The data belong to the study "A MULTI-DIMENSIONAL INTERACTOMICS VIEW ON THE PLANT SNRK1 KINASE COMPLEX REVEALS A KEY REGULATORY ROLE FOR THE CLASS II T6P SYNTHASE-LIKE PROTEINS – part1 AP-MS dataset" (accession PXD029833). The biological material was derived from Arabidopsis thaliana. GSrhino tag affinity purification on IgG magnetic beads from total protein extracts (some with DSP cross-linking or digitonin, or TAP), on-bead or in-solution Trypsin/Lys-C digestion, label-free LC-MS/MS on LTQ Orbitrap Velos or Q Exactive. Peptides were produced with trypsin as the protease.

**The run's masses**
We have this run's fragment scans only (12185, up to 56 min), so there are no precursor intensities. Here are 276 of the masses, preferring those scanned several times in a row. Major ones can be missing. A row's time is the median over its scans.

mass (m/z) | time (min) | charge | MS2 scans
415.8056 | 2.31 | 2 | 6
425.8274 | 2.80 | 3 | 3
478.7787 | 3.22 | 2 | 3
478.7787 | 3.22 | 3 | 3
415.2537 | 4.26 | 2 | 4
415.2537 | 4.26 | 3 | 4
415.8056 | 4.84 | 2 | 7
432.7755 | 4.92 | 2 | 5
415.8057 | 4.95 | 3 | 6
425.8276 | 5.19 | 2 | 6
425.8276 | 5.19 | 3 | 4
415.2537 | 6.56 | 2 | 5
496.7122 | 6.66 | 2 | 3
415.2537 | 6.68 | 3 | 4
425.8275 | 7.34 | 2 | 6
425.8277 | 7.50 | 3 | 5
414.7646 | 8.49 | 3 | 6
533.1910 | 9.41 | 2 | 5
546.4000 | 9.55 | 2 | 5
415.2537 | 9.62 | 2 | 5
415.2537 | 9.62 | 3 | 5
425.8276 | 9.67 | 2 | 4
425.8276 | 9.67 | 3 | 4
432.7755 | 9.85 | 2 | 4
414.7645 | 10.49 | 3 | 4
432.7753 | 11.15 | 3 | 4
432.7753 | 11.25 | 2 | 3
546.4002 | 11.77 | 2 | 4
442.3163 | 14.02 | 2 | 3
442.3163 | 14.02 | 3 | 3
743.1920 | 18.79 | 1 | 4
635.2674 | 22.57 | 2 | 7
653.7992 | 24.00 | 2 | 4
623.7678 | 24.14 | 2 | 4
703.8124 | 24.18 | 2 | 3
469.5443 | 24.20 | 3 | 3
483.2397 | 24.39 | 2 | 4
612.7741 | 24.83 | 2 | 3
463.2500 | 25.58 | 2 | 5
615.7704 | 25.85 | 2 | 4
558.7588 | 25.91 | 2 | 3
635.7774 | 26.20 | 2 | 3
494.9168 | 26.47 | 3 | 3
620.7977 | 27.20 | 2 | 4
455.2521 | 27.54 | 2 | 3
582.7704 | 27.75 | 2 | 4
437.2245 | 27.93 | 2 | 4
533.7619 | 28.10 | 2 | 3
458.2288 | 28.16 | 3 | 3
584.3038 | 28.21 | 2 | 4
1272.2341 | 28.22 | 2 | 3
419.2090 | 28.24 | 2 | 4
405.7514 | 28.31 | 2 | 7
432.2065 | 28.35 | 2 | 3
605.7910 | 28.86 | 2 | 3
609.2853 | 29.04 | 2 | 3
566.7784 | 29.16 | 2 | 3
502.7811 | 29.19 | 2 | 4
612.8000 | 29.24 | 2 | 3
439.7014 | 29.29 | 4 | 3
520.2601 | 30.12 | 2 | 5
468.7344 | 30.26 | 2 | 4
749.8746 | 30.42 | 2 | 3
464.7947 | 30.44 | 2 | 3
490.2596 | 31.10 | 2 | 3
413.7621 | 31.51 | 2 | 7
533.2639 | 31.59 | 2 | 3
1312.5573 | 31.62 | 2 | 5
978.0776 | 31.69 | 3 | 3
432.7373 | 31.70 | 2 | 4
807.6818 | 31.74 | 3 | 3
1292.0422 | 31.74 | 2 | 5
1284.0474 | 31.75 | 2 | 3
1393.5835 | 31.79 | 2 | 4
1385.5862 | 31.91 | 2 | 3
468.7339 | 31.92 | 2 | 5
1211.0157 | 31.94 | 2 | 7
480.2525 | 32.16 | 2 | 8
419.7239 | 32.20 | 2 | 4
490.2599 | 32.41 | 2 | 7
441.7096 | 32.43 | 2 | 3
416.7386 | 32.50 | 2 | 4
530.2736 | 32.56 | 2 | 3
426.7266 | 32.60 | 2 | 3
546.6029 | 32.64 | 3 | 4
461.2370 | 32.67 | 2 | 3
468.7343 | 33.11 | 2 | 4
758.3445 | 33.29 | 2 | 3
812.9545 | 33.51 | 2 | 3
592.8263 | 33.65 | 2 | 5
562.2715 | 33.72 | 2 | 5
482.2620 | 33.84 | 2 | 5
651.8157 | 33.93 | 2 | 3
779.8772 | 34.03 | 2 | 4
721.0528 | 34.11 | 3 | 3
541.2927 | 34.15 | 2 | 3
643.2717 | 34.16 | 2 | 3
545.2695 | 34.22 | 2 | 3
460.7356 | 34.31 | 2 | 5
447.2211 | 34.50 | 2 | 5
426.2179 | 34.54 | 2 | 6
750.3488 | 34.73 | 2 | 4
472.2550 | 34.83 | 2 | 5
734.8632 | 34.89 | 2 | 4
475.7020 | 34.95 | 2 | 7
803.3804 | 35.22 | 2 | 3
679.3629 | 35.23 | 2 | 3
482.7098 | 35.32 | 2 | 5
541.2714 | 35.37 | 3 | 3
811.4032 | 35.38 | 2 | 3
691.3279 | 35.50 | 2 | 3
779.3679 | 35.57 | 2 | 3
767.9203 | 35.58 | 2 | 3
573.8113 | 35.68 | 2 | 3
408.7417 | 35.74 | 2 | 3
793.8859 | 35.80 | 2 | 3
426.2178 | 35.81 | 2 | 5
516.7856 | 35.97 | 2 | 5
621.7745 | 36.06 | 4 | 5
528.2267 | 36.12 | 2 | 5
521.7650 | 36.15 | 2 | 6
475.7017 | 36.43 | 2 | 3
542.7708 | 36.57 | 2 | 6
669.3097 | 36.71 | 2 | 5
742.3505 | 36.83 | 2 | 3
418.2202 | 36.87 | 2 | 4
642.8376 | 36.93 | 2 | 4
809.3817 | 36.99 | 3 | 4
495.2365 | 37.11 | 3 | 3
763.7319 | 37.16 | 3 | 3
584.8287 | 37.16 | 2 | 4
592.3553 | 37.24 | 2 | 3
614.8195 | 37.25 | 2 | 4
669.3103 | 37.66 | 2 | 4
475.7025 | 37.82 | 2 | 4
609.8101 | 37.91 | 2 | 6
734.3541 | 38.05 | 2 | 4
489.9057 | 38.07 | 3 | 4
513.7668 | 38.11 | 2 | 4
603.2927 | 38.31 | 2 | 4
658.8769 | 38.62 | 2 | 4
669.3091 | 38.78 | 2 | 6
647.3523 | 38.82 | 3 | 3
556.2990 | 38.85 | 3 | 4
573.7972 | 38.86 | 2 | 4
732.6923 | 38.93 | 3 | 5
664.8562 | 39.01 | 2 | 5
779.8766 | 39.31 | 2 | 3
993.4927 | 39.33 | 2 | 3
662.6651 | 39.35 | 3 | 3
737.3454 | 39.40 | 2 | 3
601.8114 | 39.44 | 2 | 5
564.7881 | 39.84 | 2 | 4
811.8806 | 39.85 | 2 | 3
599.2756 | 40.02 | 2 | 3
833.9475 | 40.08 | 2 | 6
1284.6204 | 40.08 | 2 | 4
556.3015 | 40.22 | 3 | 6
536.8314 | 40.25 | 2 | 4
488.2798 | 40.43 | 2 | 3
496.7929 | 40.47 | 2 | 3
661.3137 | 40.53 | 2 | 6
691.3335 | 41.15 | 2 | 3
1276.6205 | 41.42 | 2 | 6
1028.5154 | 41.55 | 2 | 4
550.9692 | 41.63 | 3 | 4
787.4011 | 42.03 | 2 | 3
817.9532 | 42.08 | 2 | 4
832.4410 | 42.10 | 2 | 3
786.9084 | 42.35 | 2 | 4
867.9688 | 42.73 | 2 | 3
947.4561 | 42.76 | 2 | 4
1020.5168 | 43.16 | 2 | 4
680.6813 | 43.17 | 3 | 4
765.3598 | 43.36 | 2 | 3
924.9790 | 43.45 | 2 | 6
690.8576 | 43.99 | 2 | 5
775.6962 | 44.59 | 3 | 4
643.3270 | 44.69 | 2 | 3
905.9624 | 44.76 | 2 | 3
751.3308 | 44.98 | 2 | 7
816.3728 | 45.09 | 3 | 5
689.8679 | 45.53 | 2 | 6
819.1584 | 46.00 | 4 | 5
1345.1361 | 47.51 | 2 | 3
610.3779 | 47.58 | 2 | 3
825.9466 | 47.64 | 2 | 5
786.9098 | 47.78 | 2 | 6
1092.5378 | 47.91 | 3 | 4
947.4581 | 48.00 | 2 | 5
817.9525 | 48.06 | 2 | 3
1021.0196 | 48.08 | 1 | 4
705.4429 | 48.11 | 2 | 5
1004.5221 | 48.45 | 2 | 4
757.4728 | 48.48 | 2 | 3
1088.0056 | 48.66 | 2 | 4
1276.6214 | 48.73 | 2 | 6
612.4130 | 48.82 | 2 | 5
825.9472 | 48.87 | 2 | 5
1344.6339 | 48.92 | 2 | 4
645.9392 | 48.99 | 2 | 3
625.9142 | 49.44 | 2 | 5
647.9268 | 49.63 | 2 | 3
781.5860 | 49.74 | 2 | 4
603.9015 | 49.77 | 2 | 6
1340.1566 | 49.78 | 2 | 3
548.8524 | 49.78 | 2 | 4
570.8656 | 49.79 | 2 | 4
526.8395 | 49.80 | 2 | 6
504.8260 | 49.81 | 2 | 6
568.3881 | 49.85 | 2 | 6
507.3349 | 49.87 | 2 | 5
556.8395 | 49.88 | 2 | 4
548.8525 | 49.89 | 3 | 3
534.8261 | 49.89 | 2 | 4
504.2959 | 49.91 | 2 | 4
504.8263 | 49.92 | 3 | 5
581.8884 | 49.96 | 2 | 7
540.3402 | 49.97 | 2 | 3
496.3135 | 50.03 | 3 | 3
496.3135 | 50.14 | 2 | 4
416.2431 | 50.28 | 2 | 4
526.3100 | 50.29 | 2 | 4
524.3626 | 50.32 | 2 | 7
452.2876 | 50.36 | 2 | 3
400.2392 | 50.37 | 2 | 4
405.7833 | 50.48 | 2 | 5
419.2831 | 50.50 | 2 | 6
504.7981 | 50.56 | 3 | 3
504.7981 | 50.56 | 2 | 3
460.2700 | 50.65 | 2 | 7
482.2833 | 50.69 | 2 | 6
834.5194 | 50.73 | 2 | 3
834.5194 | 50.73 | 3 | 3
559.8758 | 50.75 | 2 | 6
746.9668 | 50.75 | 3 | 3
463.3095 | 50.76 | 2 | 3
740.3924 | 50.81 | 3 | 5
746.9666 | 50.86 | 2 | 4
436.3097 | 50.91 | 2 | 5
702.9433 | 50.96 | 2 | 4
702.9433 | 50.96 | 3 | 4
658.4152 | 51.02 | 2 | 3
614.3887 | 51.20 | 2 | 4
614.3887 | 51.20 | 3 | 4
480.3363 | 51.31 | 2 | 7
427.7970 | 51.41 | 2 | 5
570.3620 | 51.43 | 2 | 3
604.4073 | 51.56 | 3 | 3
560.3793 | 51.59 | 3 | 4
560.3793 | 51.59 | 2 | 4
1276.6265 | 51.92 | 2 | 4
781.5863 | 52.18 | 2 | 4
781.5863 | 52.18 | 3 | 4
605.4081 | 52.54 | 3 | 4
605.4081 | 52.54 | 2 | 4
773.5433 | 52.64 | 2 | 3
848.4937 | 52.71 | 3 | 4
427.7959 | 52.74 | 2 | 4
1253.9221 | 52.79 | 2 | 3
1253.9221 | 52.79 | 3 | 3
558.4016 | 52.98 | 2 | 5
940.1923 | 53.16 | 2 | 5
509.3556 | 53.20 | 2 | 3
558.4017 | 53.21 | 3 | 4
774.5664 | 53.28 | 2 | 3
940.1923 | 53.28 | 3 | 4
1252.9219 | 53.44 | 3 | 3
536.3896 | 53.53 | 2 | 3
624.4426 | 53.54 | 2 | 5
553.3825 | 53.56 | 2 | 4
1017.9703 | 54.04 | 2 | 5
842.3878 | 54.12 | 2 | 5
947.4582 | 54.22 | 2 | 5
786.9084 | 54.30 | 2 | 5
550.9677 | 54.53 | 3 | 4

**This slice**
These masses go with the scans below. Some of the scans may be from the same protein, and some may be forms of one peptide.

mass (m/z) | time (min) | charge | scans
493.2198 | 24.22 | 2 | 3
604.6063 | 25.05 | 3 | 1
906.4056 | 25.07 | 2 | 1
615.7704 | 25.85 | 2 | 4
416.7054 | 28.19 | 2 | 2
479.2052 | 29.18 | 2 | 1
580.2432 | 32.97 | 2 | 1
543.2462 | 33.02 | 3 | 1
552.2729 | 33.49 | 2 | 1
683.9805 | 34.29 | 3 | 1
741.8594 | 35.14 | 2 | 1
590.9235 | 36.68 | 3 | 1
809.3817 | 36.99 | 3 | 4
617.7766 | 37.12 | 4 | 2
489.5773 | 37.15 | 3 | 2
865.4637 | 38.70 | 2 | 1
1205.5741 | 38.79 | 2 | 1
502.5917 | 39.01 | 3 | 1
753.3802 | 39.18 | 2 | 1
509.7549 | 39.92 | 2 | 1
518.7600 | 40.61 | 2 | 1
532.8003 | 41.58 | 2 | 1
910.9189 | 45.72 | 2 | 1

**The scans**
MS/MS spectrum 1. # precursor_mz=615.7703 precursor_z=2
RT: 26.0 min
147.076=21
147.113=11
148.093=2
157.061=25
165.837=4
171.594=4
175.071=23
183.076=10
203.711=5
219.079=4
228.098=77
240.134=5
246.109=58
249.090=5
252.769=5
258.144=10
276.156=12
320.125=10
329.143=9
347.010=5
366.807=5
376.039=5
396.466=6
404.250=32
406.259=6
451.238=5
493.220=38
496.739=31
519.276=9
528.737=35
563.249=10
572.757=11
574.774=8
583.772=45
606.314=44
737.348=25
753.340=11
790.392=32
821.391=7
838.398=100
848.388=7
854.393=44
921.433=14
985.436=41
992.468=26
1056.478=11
Putative IDs:
1. SSAMTM[+15.9949]SDKEK (confidence 0.55)
2. SSAM[+15.9949]TMSDKEK (confidence 0.45)
Localization is not certain.
Matched peaks (first sequence):
228.098	b3-18
246.109	b3
583.772	p-64^2
606.314	y5
854.393	y7
985.436	y8
493.220	y8^2
528.737	y9^2
404.250	y3
790.392	y7-64
496.739	y9-64^2
992.468	y9-64
157.061	b2-18
175.071	b2
147.076	a2
921.433	y8-64
276.156	y2
753.340	y6
147.113	y1
1056.478	y9
258.144	y2-18
563.249	y10-18^2
519.276	y4
249.090	TM[+15.9949] internal

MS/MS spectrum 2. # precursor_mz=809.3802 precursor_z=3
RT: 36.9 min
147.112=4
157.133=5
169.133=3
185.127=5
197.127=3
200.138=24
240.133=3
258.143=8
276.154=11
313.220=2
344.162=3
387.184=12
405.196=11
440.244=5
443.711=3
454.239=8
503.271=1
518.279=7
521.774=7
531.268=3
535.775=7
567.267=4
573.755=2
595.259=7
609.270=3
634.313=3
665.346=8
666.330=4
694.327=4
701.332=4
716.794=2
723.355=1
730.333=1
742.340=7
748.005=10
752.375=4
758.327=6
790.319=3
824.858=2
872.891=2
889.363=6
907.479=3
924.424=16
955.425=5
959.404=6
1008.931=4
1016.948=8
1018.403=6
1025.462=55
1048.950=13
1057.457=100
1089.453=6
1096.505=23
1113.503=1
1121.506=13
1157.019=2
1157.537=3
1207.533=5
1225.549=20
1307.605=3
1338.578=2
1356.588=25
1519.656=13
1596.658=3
Putative IDs:
1. IAKPVM[+15.9949]NHYMEATDGSFIEEK (confidence 0.99)
Matched peaks:
1057.457	y18^2
1025.462	y9
1356.588	y12
200.138	AK internal
1096.505	y10
1225.549	y11
924.424	y8
1048.950	y18-17^2
1121.506	y19^2
1519.656	y13
387.184	y3-18
276.154	y2
405.196	y3
748.005	y19^3
258.143	y2-18
454.239	b8^2
665.346	y5
595.259	PVM[+15.9949]NH internal
518.279	y4
535.775	b9^2
758.327	PVM[+15.9949]NHY internal
959.404	y16^2
157.133	a2
1207.533	y11-18
185.127	b2
147.112	y1
701.332	b12^2
1008.931	y17^2
752.375	y6
907.479	b8
344.162	PVM[+15.9949] internal
197.127	b4-17^2
872.891	b16-17^2
1338.578	y12-18
1157.019	y20^2
313.220	b3

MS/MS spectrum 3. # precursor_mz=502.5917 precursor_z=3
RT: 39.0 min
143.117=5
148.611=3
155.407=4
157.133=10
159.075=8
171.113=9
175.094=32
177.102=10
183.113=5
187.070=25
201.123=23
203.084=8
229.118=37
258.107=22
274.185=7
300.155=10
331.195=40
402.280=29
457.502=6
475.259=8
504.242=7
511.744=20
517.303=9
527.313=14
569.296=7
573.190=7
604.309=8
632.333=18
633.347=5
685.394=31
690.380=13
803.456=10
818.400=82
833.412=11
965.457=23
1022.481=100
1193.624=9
Putative IDs:
1. LDAALGFGEDDVRK (confidence 0.99)
Matched peaks:
1022.481	y9
818.400	y7
229.118	b2
402.280	y3
187.070	DA internal
965.457	y8
201.123	a2
258.107	DAA internal
511.744	y9^2
632.333	y5
300.155	b3
171.113	LG internal
517.303	y4
159.075	DA-28 internal
143.117	LG-28 internal

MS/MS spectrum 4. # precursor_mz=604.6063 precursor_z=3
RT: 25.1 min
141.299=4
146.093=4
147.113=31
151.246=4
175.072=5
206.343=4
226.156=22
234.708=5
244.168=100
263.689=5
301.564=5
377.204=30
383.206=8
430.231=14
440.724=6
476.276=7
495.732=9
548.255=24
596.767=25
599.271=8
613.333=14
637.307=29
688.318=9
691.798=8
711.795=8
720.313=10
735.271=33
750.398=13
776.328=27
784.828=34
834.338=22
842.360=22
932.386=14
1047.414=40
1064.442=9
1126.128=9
Putative IDs:
1. KDQQHKDEDEEGEPK (confidence 0.99)
Matched peaks:
244.168	y2
1047.414	y9
784.828	b13^2
147.113	y1
637.307	b5
226.156	y2-18
842.360	y14^2
932.386	y8
430.231	y4
720.313	b12^2
688.318	y6
711.795	b12-17^2
383.206	b6^2
691.798	b11^2
440.724	b7^2

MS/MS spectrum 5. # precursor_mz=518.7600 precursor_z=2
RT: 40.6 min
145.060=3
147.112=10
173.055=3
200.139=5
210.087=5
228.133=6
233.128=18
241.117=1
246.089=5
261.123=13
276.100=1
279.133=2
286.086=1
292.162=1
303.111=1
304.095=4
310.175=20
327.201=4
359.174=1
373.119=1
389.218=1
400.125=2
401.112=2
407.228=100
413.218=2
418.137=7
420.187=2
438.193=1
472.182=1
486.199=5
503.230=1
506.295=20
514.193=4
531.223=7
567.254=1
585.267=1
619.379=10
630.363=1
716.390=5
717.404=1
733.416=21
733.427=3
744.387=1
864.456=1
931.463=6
Putative IDs:
1. DGMNLVPYK (confidence 0.99)
Matched peaks:
407.228	y3
310.175	y2
506.295	y4
233.128	PY-28 internal
261.123	PY internal
147.112	y1
619.379	y5
531.223	b5
418.137	b4
228.133	NL internal
246.089	MN internal
200.139	NL-28 internal
716.390	y6-17
327.201	NLV internal
304.095	b3
514.193	b5-17
733.427	y6
173.055	b2
145.060	a2
401.112	b4-17
400.125	b4-18
864.456	y7
359.174	MNL internal
292.162	y2-18
286.086	b3-18
303.111	GMN internal
276.100	a3
503.230	a5
389.218	y3-18

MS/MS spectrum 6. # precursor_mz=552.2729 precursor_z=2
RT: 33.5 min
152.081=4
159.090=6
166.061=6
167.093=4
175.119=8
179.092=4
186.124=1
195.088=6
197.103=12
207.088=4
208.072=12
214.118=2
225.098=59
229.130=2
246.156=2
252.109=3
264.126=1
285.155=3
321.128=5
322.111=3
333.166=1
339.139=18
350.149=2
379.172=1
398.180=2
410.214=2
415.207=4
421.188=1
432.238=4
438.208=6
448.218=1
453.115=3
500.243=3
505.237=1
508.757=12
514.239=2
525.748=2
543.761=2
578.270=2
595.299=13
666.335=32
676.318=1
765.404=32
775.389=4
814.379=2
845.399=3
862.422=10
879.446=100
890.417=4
Putative IDs:
1. SHNVAYWAR (confidence 0.99)
Matched peaks:
879.446	y7
225.098	b2
666.335	y5
765.404	y6
339.139	b3
595.299	y4
508.757	y8^2
197.103	a2
862.422	y7-17
175.119	y1
438.208	b4
159.090	imm(W)
321.128	b3-18
207.088	b2-18
415.207	y3-17
432.238	y3
285.155	NVA internal
500.243	y8-17^2
252.109	HN internal
322.111	b3-17
410.214	a4
578.270	y4-17
246.156	y2
214.118	NV internal
350.149	YW internal
229.130	y2-17
543.761	p-17^2
186.124	NV-28 internal
448.218	NVAY internal
421.188	AYW internal

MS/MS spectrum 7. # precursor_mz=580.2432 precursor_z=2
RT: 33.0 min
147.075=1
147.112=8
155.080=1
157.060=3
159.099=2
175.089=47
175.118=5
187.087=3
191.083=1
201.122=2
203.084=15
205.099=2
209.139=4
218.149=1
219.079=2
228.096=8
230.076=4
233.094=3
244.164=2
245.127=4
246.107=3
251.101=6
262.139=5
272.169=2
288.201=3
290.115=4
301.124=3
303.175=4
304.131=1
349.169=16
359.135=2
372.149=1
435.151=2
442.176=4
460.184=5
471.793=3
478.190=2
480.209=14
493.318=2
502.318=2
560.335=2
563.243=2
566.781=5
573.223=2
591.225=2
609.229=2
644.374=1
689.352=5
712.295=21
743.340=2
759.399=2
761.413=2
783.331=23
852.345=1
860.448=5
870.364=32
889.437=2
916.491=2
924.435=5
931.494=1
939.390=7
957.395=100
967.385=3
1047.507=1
Putative IDs:
1. AMSSAMTMSDK (confidence 0.99)
Matched peaks:
957.395	y9
175.089	a2
870.364	y8
783.331	y7
712.295	y6
349.169	y3
203.084	b2
480.209	y4
147.112	y1
228.096	SSA-18 internal
939.390	y9-18
262.139	y2
290.115	b3
246.107	SSA internal
233.094	MT internal
563.243	y5-18
359.135	b4-18
219.079	MS internal
435.151	TMSD internal
205.099	MT-28 internal
191.083	MS-28 internal
304.131	AMT internal
852.345	y8-18

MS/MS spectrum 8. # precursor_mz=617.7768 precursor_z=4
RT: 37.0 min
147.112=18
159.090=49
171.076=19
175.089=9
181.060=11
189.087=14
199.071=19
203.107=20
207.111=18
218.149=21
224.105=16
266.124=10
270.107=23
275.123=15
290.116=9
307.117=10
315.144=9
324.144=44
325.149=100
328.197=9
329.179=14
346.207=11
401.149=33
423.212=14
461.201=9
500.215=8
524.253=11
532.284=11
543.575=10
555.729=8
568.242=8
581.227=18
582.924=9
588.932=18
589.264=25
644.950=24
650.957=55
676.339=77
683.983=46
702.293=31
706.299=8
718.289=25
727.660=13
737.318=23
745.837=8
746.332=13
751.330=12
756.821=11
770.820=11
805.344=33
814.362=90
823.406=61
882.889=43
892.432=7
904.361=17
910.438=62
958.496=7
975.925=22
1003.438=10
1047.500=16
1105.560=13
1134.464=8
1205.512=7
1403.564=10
Putative IDs:
1. ESAMVWHHQEADHSFGSWQAK (confidence 0.99)
Matched peaks:
814.362	y14^2
676.339	y6
910.438	y8
823.406	y7
650.957	y16^3
159.090	imm(W)
683.983	y17^3
324.144	WH internal
882.889	y15^2
401.149	b4-18
702.293	b12-18^2
589.264	WHHQ internal
270.107	b3-18
737.318	y13-17^2
975.925	y16^2
218.149	y2
199.071	b2-18
588.932	y15^3
147.112	y1
1047.500	y9
275.123	HH internal
189.087	a2
329.179	y3-17
423.212	VWH internal
727.660	y18^3
746.332	y13^2 13C
751.330	y19^3
532.284	y4
346.207	y3
770.820	b13-18^2
524.253	y9^2
266.124	HQ internal
1403.564	b12-18
315.144	WQ internal
328.197	y3-18
290.116	SAM internal
461.201	WHH internal
500.215	b5-18
745.837	y13^2
892.432	y8-18

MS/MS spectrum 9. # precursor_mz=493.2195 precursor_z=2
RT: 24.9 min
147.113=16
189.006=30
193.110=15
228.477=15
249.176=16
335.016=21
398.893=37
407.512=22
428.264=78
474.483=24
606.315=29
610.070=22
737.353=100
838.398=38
Putative IDs:
1. M[+15.9949]TMSDKEK (confidence 0.99)
Matched peaks:
737.353	y6
838.398	y7
606.315	y5
147.113	y1

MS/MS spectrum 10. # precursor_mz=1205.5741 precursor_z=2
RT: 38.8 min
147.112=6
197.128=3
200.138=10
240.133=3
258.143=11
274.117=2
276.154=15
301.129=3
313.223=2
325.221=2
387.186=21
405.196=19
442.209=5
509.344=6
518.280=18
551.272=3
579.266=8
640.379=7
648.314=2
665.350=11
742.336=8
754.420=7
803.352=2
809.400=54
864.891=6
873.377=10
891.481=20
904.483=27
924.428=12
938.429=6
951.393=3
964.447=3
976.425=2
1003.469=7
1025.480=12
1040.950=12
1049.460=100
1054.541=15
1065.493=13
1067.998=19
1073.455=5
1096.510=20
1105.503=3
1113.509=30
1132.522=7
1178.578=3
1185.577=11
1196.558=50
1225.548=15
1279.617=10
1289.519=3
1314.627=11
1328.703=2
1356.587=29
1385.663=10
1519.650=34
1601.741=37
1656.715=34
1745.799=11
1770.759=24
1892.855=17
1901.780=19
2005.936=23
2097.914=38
Against scan 2, this peptide measures about 15.99 Da lighter. Shared peaks include scan 2's y4, y5, y8, y9, y10, y11, y12 and y13. Moved by the same mass, divided by the ion's charge: scan 2's b8 to 891.481, y16^2 to 951.393, y18^2 to 1049.460, y19^2 to 1113.509.
Putative IDs:
1. IAKPVMNHYMEATDGSFIEEK (confidence 0.99)
Matched peaks:
1049.460	y18^2
809.400	y7
1196.558	p-18^2
2097.914	y18
1601.741	b14
1519.650	y13
1656.715	y14
1113.509	y19^2
1356.587	y12
1770.759	y15
2005.936	b18
387.186	y3-18
1096.510	y10
891.481	b8
405.196	y3
1067.998	b19^2
1901.780	y16
518.280	y4
1892.855	b17
1225.548	y11
276.154	y2
1054.541	b9
1025.480	y9
1040.950	y18-17^2
924.428	y8
1185.577	b10
258.143	y2-18
1314.627	b11
665.350	y5
1745.799	b16
200.138	AK internal
1385.663	b12
742.336	PVMNHY internal
579.266	PVMNH internal
640.379	b6
1003.469	b18^2
1132.522	b20^2
754.420	b7
864.891	b16-17^2
938.429	b17-17^2
147.112	y1
509.344	b5
442.209	PVMN internal
951.393	y16^2
197.128	PV internal
301.129	HY internal
648.314	y5-17
313.223	b3
325.221	KPV internal

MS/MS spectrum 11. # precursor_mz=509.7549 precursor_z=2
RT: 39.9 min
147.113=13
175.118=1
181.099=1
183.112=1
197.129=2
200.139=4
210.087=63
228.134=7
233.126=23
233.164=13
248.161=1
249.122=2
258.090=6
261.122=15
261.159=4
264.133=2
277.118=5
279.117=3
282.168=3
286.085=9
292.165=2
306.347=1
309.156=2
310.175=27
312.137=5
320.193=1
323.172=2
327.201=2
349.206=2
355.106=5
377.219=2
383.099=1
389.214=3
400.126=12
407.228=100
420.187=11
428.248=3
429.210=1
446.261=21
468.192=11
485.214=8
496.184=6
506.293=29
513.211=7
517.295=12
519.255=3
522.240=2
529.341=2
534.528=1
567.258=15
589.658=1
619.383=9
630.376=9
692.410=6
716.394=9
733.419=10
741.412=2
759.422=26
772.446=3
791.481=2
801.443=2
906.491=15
Against scan 5, this peptide measures about 18.01 Da lighter. Shared peaks include that scan's y1, y2, y3, y4, y5 and y6. Moved by the same mass: that scan's b3 to 286.085, b4 to 400.126, b5 to 513.211.
Putative IDs:
1. D[-18.0106]GMNLVPYK (confidence 0.85)
Matched peaks:
407.228	y3
506.293	y4
310.175	y2
233.126	PY-28 internal
261.122	PY internal
147.113	y1
400.126	b4
733.419	y6
286.085	b3
619.383	y5
716.394	y6-17
485.214	a5
228.134	NL internal
513.211	b5
496.184	b5-17
258.090	a3
200.139	NL-28 internal
197.129	VP internal
292.165	y2-18
327.201	NLV internal
383.099	b4-17

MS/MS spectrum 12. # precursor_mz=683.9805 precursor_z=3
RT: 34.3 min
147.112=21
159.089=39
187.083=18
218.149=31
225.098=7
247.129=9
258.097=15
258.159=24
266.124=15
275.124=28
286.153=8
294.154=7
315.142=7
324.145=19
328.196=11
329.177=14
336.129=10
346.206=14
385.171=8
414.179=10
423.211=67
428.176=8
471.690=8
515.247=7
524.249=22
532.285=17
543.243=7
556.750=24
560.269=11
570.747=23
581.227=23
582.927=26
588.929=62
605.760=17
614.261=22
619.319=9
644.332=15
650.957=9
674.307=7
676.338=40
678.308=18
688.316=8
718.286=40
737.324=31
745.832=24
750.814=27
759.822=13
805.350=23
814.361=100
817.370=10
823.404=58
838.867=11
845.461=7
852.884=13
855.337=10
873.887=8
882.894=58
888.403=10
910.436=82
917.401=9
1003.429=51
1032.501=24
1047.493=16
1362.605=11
Compared with scan 8, the neutral mass is about 418.16 Da lighter. Shared peaks include scan 8's y8, y9, y9^2, y13^2, y14^2, y15^2, y15^3 and y16^3.
Putative IDs:
1. VWHHQEADHSFGSWQAK (confidence 0.99)
Matched peaks:
814.361	y14^2
910.436	y8
423.211	b3
588.929	y15^3
882.894	y15^2
823.404	y7
1003.429	b8
676.338	y6
159.089	imm(W)
737.324	y13-17^2
218.149	y2
275.124	HH internal
750.814	b13-18^2
745.832	y13^2
258.159	a2
805.350	y14-18^2
570.747	b9^2
524.249	y9^2
614.261	b10^2
147.112	y1
324.145	WH internal
678.308	p-17^3
532.285	y4
1047.493	y9
266.124	HQ internal
329.177	y3-17
346.206	y3
759.822	b13^2
328.196	y3-18
560.269	b4
1362.605	y12
817.370	b6
888.403	b7
619.319	y5
650.957	y16^3
247.129	HH-28 internal
873.887	y15-18^2
286.153	b2
515.247	y9-18^2
225.098	HS internal
315.142	WQ internal
543.243	y14^3

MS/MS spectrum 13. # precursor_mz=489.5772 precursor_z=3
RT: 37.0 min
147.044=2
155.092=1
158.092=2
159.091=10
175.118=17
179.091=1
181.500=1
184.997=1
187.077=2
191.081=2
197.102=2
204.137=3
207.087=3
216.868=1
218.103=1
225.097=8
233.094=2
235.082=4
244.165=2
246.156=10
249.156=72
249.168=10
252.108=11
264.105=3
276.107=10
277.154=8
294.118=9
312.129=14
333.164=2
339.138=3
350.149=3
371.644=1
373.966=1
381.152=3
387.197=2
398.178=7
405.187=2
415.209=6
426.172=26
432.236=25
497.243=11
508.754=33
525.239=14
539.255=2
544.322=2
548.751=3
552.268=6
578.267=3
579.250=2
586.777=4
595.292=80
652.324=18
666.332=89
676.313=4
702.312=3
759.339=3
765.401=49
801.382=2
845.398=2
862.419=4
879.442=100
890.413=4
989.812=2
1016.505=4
Relative to scan 6, the neutral mass is about 363.18 Da heavier. Shared peaks include that scan's y1, y2, y3, y4, y5, y6, y7 and y8^2. Shifted by that mass: scan 6's b3 to 702.312 (b6 here), b4 to 801.382 (b7 here).
Putative IDs:
1. YISSHNVAYWAR (confidence 0.99)
Matched peaks:
879.442	y7
666.332	y5
595.292	y4
249.156	a2
765.401	y6
508.754	y8^2
426.172	SSHN internal
432.236	y3
652.324	y11^2
175.118	y1
312.129	SSH internal
252.108	HN internal
159.091	imm(W)
246.156	y2
294.118	SSH-18 internal
225.097	SH internal
277.154	b2
552.268	y9^2
415.209	y3-17
586.777	y10-18^2
1016.505	y8
862.419	y7-17
339.138	SHN internal
578.267	y4-17
702.312	b6
207.087	SH-18 internal
350.149	YW internal
197.102	SH-28 internal
158.092	y1-17
801.382	b7

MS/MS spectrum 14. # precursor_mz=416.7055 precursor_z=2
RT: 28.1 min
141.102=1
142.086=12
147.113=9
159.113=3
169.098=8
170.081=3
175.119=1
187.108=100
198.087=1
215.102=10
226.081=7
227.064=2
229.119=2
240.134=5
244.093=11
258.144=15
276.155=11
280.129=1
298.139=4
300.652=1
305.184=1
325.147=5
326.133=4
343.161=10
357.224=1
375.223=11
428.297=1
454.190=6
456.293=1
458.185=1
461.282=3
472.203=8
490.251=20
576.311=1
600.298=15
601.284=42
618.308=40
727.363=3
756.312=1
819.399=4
Putative IDs:
1. DVQDVEK (confidence 0.98)
Matched peaks:
187.108	a2
601.284	y5-17
618.308	y5
490.251	y4
600.298	y5-18
258.144	y2-18
375.223	y3
276.155	y2
244.093	QD internal
343.161	b3
215.102	b2
147.113	y1
472.203	QDVE internal
325.147	b3-18
326.133	b3-17
229.119	VE internal
300.652	y5-18^2
458.185	b4

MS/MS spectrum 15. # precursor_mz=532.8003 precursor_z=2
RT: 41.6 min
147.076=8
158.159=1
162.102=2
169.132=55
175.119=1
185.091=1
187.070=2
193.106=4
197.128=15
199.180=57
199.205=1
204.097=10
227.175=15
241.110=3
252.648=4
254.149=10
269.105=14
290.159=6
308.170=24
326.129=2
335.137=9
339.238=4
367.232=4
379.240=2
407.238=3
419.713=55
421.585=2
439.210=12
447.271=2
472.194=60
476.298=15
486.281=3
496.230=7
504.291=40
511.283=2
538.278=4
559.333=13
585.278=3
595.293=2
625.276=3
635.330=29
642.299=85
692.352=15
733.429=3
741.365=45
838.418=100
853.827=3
Putative IDs:
1. ILPVGIHMGQ (confidence 0.99)
Matched peaks:
838.418	y8
642.299	y6
472.194	y4
199.180	a2
169.132	PV-28 internal
419.713	y8^2
741.365	y7
504.291	PVGIH internal
635.330	PVGIHM internal
308.170	GIH internal
197.128	PV internal
227.175	b2
269.105	HM internal
439.210	GIHM internal
254.149	PVG internal
204.097	y2
335.137	y3
147.076	y1
367.232	LPVG internal
625.276	y6-17
407.238	VGIH internal
241.110	HM-28 internal
585.278	y5
187.070	y2-17
326.129	HMG internal

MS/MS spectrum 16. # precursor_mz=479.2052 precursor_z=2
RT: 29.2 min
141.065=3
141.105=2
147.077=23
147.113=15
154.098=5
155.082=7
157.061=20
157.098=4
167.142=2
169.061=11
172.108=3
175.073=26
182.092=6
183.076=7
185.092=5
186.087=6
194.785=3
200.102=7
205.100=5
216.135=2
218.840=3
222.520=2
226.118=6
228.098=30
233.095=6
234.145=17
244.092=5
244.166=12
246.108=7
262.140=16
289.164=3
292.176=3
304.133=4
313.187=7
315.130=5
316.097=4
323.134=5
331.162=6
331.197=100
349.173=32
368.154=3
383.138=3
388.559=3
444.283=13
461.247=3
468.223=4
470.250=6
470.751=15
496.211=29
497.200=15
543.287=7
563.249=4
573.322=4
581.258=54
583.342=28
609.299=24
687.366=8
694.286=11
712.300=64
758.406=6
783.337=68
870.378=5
Against scan 7, the neutral mass is about 202.08 Da lighter. The peaks in common include scan 7's y1, y2, y3, y6, y7 and y8.
Putative IDs:
1. SSAMTMSDK (confidence 0.99)
Matched peaks:
783.337	y7
712.300	y6
581.258	y5
349.173	y3
228.098	b3-18
175.073	b2
147.077	a2
157.061	b2-18
262.140	y2
147.113	y1
694.286	y6-18
246.108	b3
233.095	MT internal
331.162	y3-18
870.378	y8
205.100	MT-28 internal
563.249	y5-18
304.133	AMT internal

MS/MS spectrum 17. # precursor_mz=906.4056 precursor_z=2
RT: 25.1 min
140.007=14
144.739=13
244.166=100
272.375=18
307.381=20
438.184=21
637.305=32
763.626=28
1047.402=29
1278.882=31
The same neutral mass as scan 4, in a different charge state and at about the same time. The peaks in common include that scan's b5, y2 and y9.
Putative IDs:
1. KDQQHKDEDEEGEPK (confidence 0.60)
Matched peaks:
244.166	y2
637.305	b5
1047.402	y9

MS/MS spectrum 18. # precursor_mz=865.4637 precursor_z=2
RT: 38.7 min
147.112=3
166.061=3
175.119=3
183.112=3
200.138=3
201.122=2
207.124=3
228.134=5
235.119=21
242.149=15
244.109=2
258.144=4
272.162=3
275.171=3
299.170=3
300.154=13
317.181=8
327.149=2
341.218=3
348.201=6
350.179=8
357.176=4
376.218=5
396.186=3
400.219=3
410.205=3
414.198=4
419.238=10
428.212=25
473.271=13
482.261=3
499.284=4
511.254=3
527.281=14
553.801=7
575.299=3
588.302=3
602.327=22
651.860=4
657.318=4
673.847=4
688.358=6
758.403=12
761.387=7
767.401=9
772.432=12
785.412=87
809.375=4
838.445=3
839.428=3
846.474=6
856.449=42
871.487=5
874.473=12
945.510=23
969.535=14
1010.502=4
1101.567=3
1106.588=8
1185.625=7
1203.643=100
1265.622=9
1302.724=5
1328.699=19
Putative IDs:
1. ADIQVPHIAPPSQTQK (confidence 0.99)
Matched peaks:
1203.643	y11
785.412	y7
856.449	y8
428.212	b4
945.510	b9
602.327	y11^2
235.119	PH internal
242.149	IQ internal
969.535	y9
527.281	b5
300.154	b3
874.473	b8
772.432	y14^2
419.238	PHIA internal
767.401	y7-18
1106.588	y10
553.801	y10^2
761.387	b7
1185.625	y11-18
348.201	PHI internal
846.474	a8
688.358	y6
1302.724	y12
376.218	y3
228.134	QV internal
414.198	PSQT internal
651.860	y12^2
499.284	a5
357.176	DIQ internal
258.144	y2-17
410.205	b4-18
272.162	a3
207.124	PH-28 internal
147.112	y1
839.428	y8-17
341.218	IQV internal
200.138	QV-28 internal
275.171	y2
400.219	a4
838.445	y8-18

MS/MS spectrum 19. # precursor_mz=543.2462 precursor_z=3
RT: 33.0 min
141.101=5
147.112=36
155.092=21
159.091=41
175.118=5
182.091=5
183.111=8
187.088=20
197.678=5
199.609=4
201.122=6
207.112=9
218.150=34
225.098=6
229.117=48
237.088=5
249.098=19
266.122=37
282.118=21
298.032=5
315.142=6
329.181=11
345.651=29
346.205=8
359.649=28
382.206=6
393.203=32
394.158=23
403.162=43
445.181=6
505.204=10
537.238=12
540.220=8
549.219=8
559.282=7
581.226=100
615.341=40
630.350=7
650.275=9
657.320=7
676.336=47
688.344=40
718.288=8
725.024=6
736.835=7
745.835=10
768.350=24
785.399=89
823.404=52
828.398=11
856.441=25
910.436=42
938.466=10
Relative to scan 12, this peptide measures about 422.20 Da lighter. Recurring here: scan 12's y1, y2, y3, y6, y7, y8 and y13^2. Moved by the same mass, divided by the ion's charge: scan 12's b8 to 581.226 (b5 here), b9^2 to 359.649 (b6^2 here), b10^2 to 403.162 (b7^2 here).
Putative IDs:
1. HQEADHSFGSWQAK (confidence 0.99)
Matched peaks:
581.226	b5
823.404	y7
676.336	y6
403.162	b7^2
910.436	y8
159.091	imm(W)
266.122	b2
147.112	y1
218.150	y2
359.649	b6^2
394.158	b7-18^2
282.118	b5-18^2
249.098	b2-17
537.238	p-18^3
329.181	y3-17
745.835	y13^2
505.204	b9^2
718.288	b6
346.205	y3
736.835	y13-18^2
225.098	HS internal
315.142	WQ internal
201.122	y2-17

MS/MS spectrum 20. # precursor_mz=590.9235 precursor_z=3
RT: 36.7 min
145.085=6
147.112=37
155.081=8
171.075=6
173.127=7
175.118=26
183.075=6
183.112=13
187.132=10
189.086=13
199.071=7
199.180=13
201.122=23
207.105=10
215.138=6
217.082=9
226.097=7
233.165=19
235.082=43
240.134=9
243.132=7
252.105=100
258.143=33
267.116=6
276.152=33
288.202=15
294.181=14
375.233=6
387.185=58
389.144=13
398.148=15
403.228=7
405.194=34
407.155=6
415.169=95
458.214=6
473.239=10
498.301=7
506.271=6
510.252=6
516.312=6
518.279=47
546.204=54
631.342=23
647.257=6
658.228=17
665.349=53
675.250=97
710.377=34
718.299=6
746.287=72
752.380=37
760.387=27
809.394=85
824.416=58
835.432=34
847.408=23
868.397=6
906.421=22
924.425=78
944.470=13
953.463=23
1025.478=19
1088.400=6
Against scan 10, the neutral mass is about 639.38 Da lighter. The peaks in common include scan 10's y1, y2, y3, y4, y5, y7, y8 and y9. Shifted by that mass: that scan's b10 to 546.204 (b4 here), b11 to 675.250 (b5 here), b12 to 746.287 (b6 here).
Putative IDs:
1. NHYMEATDGSFIEEK (confidence 0.99)
Matched peaks:
252.105	b2
675.250	b5
415.169	b3
809.394	y7
924.425	y8
746.287	b6
387.185	y3-18
546.204	b4
665.349	y5
518.279	y4
235.082	b2-17
752.380	y6
147.112	y1
405.194	y3
276.152	y2
258.143	y2-18
906.421	y8-18
1025.478	y9
658.228	b5-17
398.148	b3-17
189.086	TD-28 internal
217.082	TD internal
199.071	TD-18 internal
243.132	IE internal
407.155	DGSF internal
1088.400	b10-18
215.138	IE-28 internal
647.257	a5

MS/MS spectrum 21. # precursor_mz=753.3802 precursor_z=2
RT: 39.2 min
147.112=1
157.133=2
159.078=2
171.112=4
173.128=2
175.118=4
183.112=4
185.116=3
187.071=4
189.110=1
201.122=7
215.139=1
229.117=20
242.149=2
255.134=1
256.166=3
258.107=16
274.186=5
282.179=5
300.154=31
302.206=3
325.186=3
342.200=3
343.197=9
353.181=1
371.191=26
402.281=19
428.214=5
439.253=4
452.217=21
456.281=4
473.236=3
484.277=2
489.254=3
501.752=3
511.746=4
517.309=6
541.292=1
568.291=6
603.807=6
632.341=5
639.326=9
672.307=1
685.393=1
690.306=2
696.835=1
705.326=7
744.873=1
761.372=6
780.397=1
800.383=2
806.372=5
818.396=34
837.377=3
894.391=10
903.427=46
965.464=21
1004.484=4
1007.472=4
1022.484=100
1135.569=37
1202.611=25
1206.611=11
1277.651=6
Same neutral mass as scan 3, in a different charge state and at about the same time. Shared peaks include scan 3's b3, y3, y4, y5, y7, y8, y9 and y9^2.
Putative IDs:
1. LDAALGFGEDDVRK (confidence 0.99)
Matched peaks:
1022.484	y9
1135.569	y10
818.396	y7
300.154	b3
371.191	b4
965.464	y8
229.117	b2
402.281	y3
258.107	DAA internal
1206.611	y11
639.326	y12^2
343.197	a4
201.122	a2
568.291	y10^2
1277.651	y12
517.309	y4
603.807	y11^2
761.372	y6
632.341	y5
171.112	LG internal
511.746	y9^2
456.281	a5
1004.484	y9-18
187.071	DA internal
256.166	AAL internal
484.277	b5
242.149	ALG internal
800.383	y7-18
744.873	p-17^2
696.835	y13^2
147.112	y1
541.292	b6
353.181	b4-18

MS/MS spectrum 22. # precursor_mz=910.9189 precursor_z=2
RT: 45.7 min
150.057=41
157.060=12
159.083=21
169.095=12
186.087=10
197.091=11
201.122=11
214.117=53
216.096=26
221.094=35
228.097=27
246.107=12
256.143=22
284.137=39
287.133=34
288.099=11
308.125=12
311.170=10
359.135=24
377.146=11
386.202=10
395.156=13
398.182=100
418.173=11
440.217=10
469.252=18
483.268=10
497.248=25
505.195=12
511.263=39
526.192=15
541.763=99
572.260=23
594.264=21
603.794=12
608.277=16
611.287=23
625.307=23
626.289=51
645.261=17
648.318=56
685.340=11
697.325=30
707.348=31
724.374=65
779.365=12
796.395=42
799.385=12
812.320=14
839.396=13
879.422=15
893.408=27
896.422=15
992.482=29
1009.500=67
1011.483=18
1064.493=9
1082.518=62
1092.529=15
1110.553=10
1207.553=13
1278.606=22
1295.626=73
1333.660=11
Putative IDs:
1. VNPWNIDAVTNAMSSAM (confidence 0.99)
Matched peaks:
398.182	NPW internal
1295.626	b12
1009.500	b9
724.374	b6
214.117	b2
626.289	PWNID internal
150.057	y1
511.263	PWNI internal
221.094	y2
287.133	TNA internal
707.348	b6-17
697.325	PWNIDA internal
992.482	b9-17
893.408	b8-17
228.097	SSA-18 internal
497.248	b4
611.287	b5
1278.606	b12-17
594.264	b5-17
469.252	a4
526.192	y5
1092.529	b10-18
812.320	y8
395.156	y4
839.396	b7
1207.553	b11-17
246.107	SSA internal
308.125	y3
197.091	b2-17
418.173	TNAM internal
377.146	y4-18
386.202	AVTN internal
1110.553	b10
311.170	b3

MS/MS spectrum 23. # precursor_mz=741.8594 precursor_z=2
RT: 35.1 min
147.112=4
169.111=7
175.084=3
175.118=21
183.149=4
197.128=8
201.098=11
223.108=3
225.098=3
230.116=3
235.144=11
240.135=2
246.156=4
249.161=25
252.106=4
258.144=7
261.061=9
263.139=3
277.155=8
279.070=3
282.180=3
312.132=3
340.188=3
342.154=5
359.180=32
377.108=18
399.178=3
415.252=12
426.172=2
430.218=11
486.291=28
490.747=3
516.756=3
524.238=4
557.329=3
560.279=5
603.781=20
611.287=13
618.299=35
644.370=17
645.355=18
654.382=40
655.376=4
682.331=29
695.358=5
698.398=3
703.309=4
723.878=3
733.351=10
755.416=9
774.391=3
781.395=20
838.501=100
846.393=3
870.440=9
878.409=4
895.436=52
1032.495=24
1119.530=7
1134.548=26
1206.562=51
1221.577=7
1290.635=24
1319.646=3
Compared with scan 13, this peptide measures about 15.99 Da heavier. Shared peaks include that scan's b2, y1 and y2. Shifted by that mass: that scan's y4 to 611.287, y5 to 682.331, y6 to 781.395, y7 to 895.436, y8 to 1032.495.
Putative IDs:
1. YISSHNVAYW[+15.9949]AR (confidence 0.75)
Matched peaks:
895.436	y7
1206.562	y10
682.331	y5
249.161	a2
1032.495	y8
175.118	y1
781.395	y6
603.781	y10^2
611.287	y4
430.218	y3-18
733.351	p-17^2
277.155	b2
1119.530	y9
560.279	y9^2
878.409	y7-17
246.156	y2
1319.646	y11
516.756	y8^2
312.132	SSH internal
426.172	SSHN internal

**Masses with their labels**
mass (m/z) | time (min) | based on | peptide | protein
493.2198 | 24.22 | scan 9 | M[+15.9949]TMSDKEK | TPS11
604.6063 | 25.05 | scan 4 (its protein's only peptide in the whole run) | KDQQHKDEDEEGEPK | SWA2 (rests on one peptide)
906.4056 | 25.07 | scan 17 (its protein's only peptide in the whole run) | KDQQHKDEDEEGEPK (uncertain) | SWA2, if the peptide is right (rests on one peptide)
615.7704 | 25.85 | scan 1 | SSAMTM[+15.9949]SDKEK (site uncertain) | TPS11
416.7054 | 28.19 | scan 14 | DVQDVEK | TPS11
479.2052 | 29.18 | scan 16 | SSAMTMSDK | TPS11
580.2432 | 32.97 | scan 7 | AMSSAMTMSDK | TPS11
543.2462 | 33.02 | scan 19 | HQEADHSFGSWQAK | TPS11
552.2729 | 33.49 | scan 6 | SHNVAYWAR | TPS11
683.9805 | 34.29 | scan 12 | VWHHQEADHSFGSWQAK | TPS11
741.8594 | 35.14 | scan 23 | YISSHNVAYW[+15.9949]AR (uncertain) | TPS11, if the peptide is right
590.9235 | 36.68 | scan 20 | NHYMEATDGSFIEEK | TPS11
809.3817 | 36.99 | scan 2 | IAKPVM[+15.9949]NHYMEATDGSFIEEK | TPS11
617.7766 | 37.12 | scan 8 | ESAMVWHHQEADHSFGSWQAK | TPS11
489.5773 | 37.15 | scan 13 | YISSHNVAYWAR | TPS11
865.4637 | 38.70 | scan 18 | ADIQVPHIAPPSQTQK | EIF4G
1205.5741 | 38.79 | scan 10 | IAKPVMNHYMEATDGSFIEEK | TPS11
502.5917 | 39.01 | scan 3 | LDAALGFGEDDVRK | TPS11
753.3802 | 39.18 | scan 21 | LDAALGFGEDDVRK | TPS11
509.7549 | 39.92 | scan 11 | D[-18.0106]GMNLVPYK | TPS11 (or a close relative)
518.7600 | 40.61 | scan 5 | DGMNLVPYK | TPS11 (or a close relative)
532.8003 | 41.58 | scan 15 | ILPVGIHMGQ | TPS11 (or a close relative)
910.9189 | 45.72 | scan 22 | VNPWNIDAVTNAMSSAM | TPS11

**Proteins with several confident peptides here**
- Scans 1, 2, 3, 5, 6, 7, 8, 9, 10, 11, 12, 13, 14, 15, 16, 19, 20, 21 and 22: 16 peptides of Probable alpha,alpha-trehalose-phosphate synthase [UDP-forming] 11 (TPS11, Q9ZV48). These scans cover residues 292-301, 376-382, 433-441, 452-465, 486-509, 519-530 and 676-717 of its 862 residues. 2 of the peptides could also come from a close relative. Scan 23 may belong here too.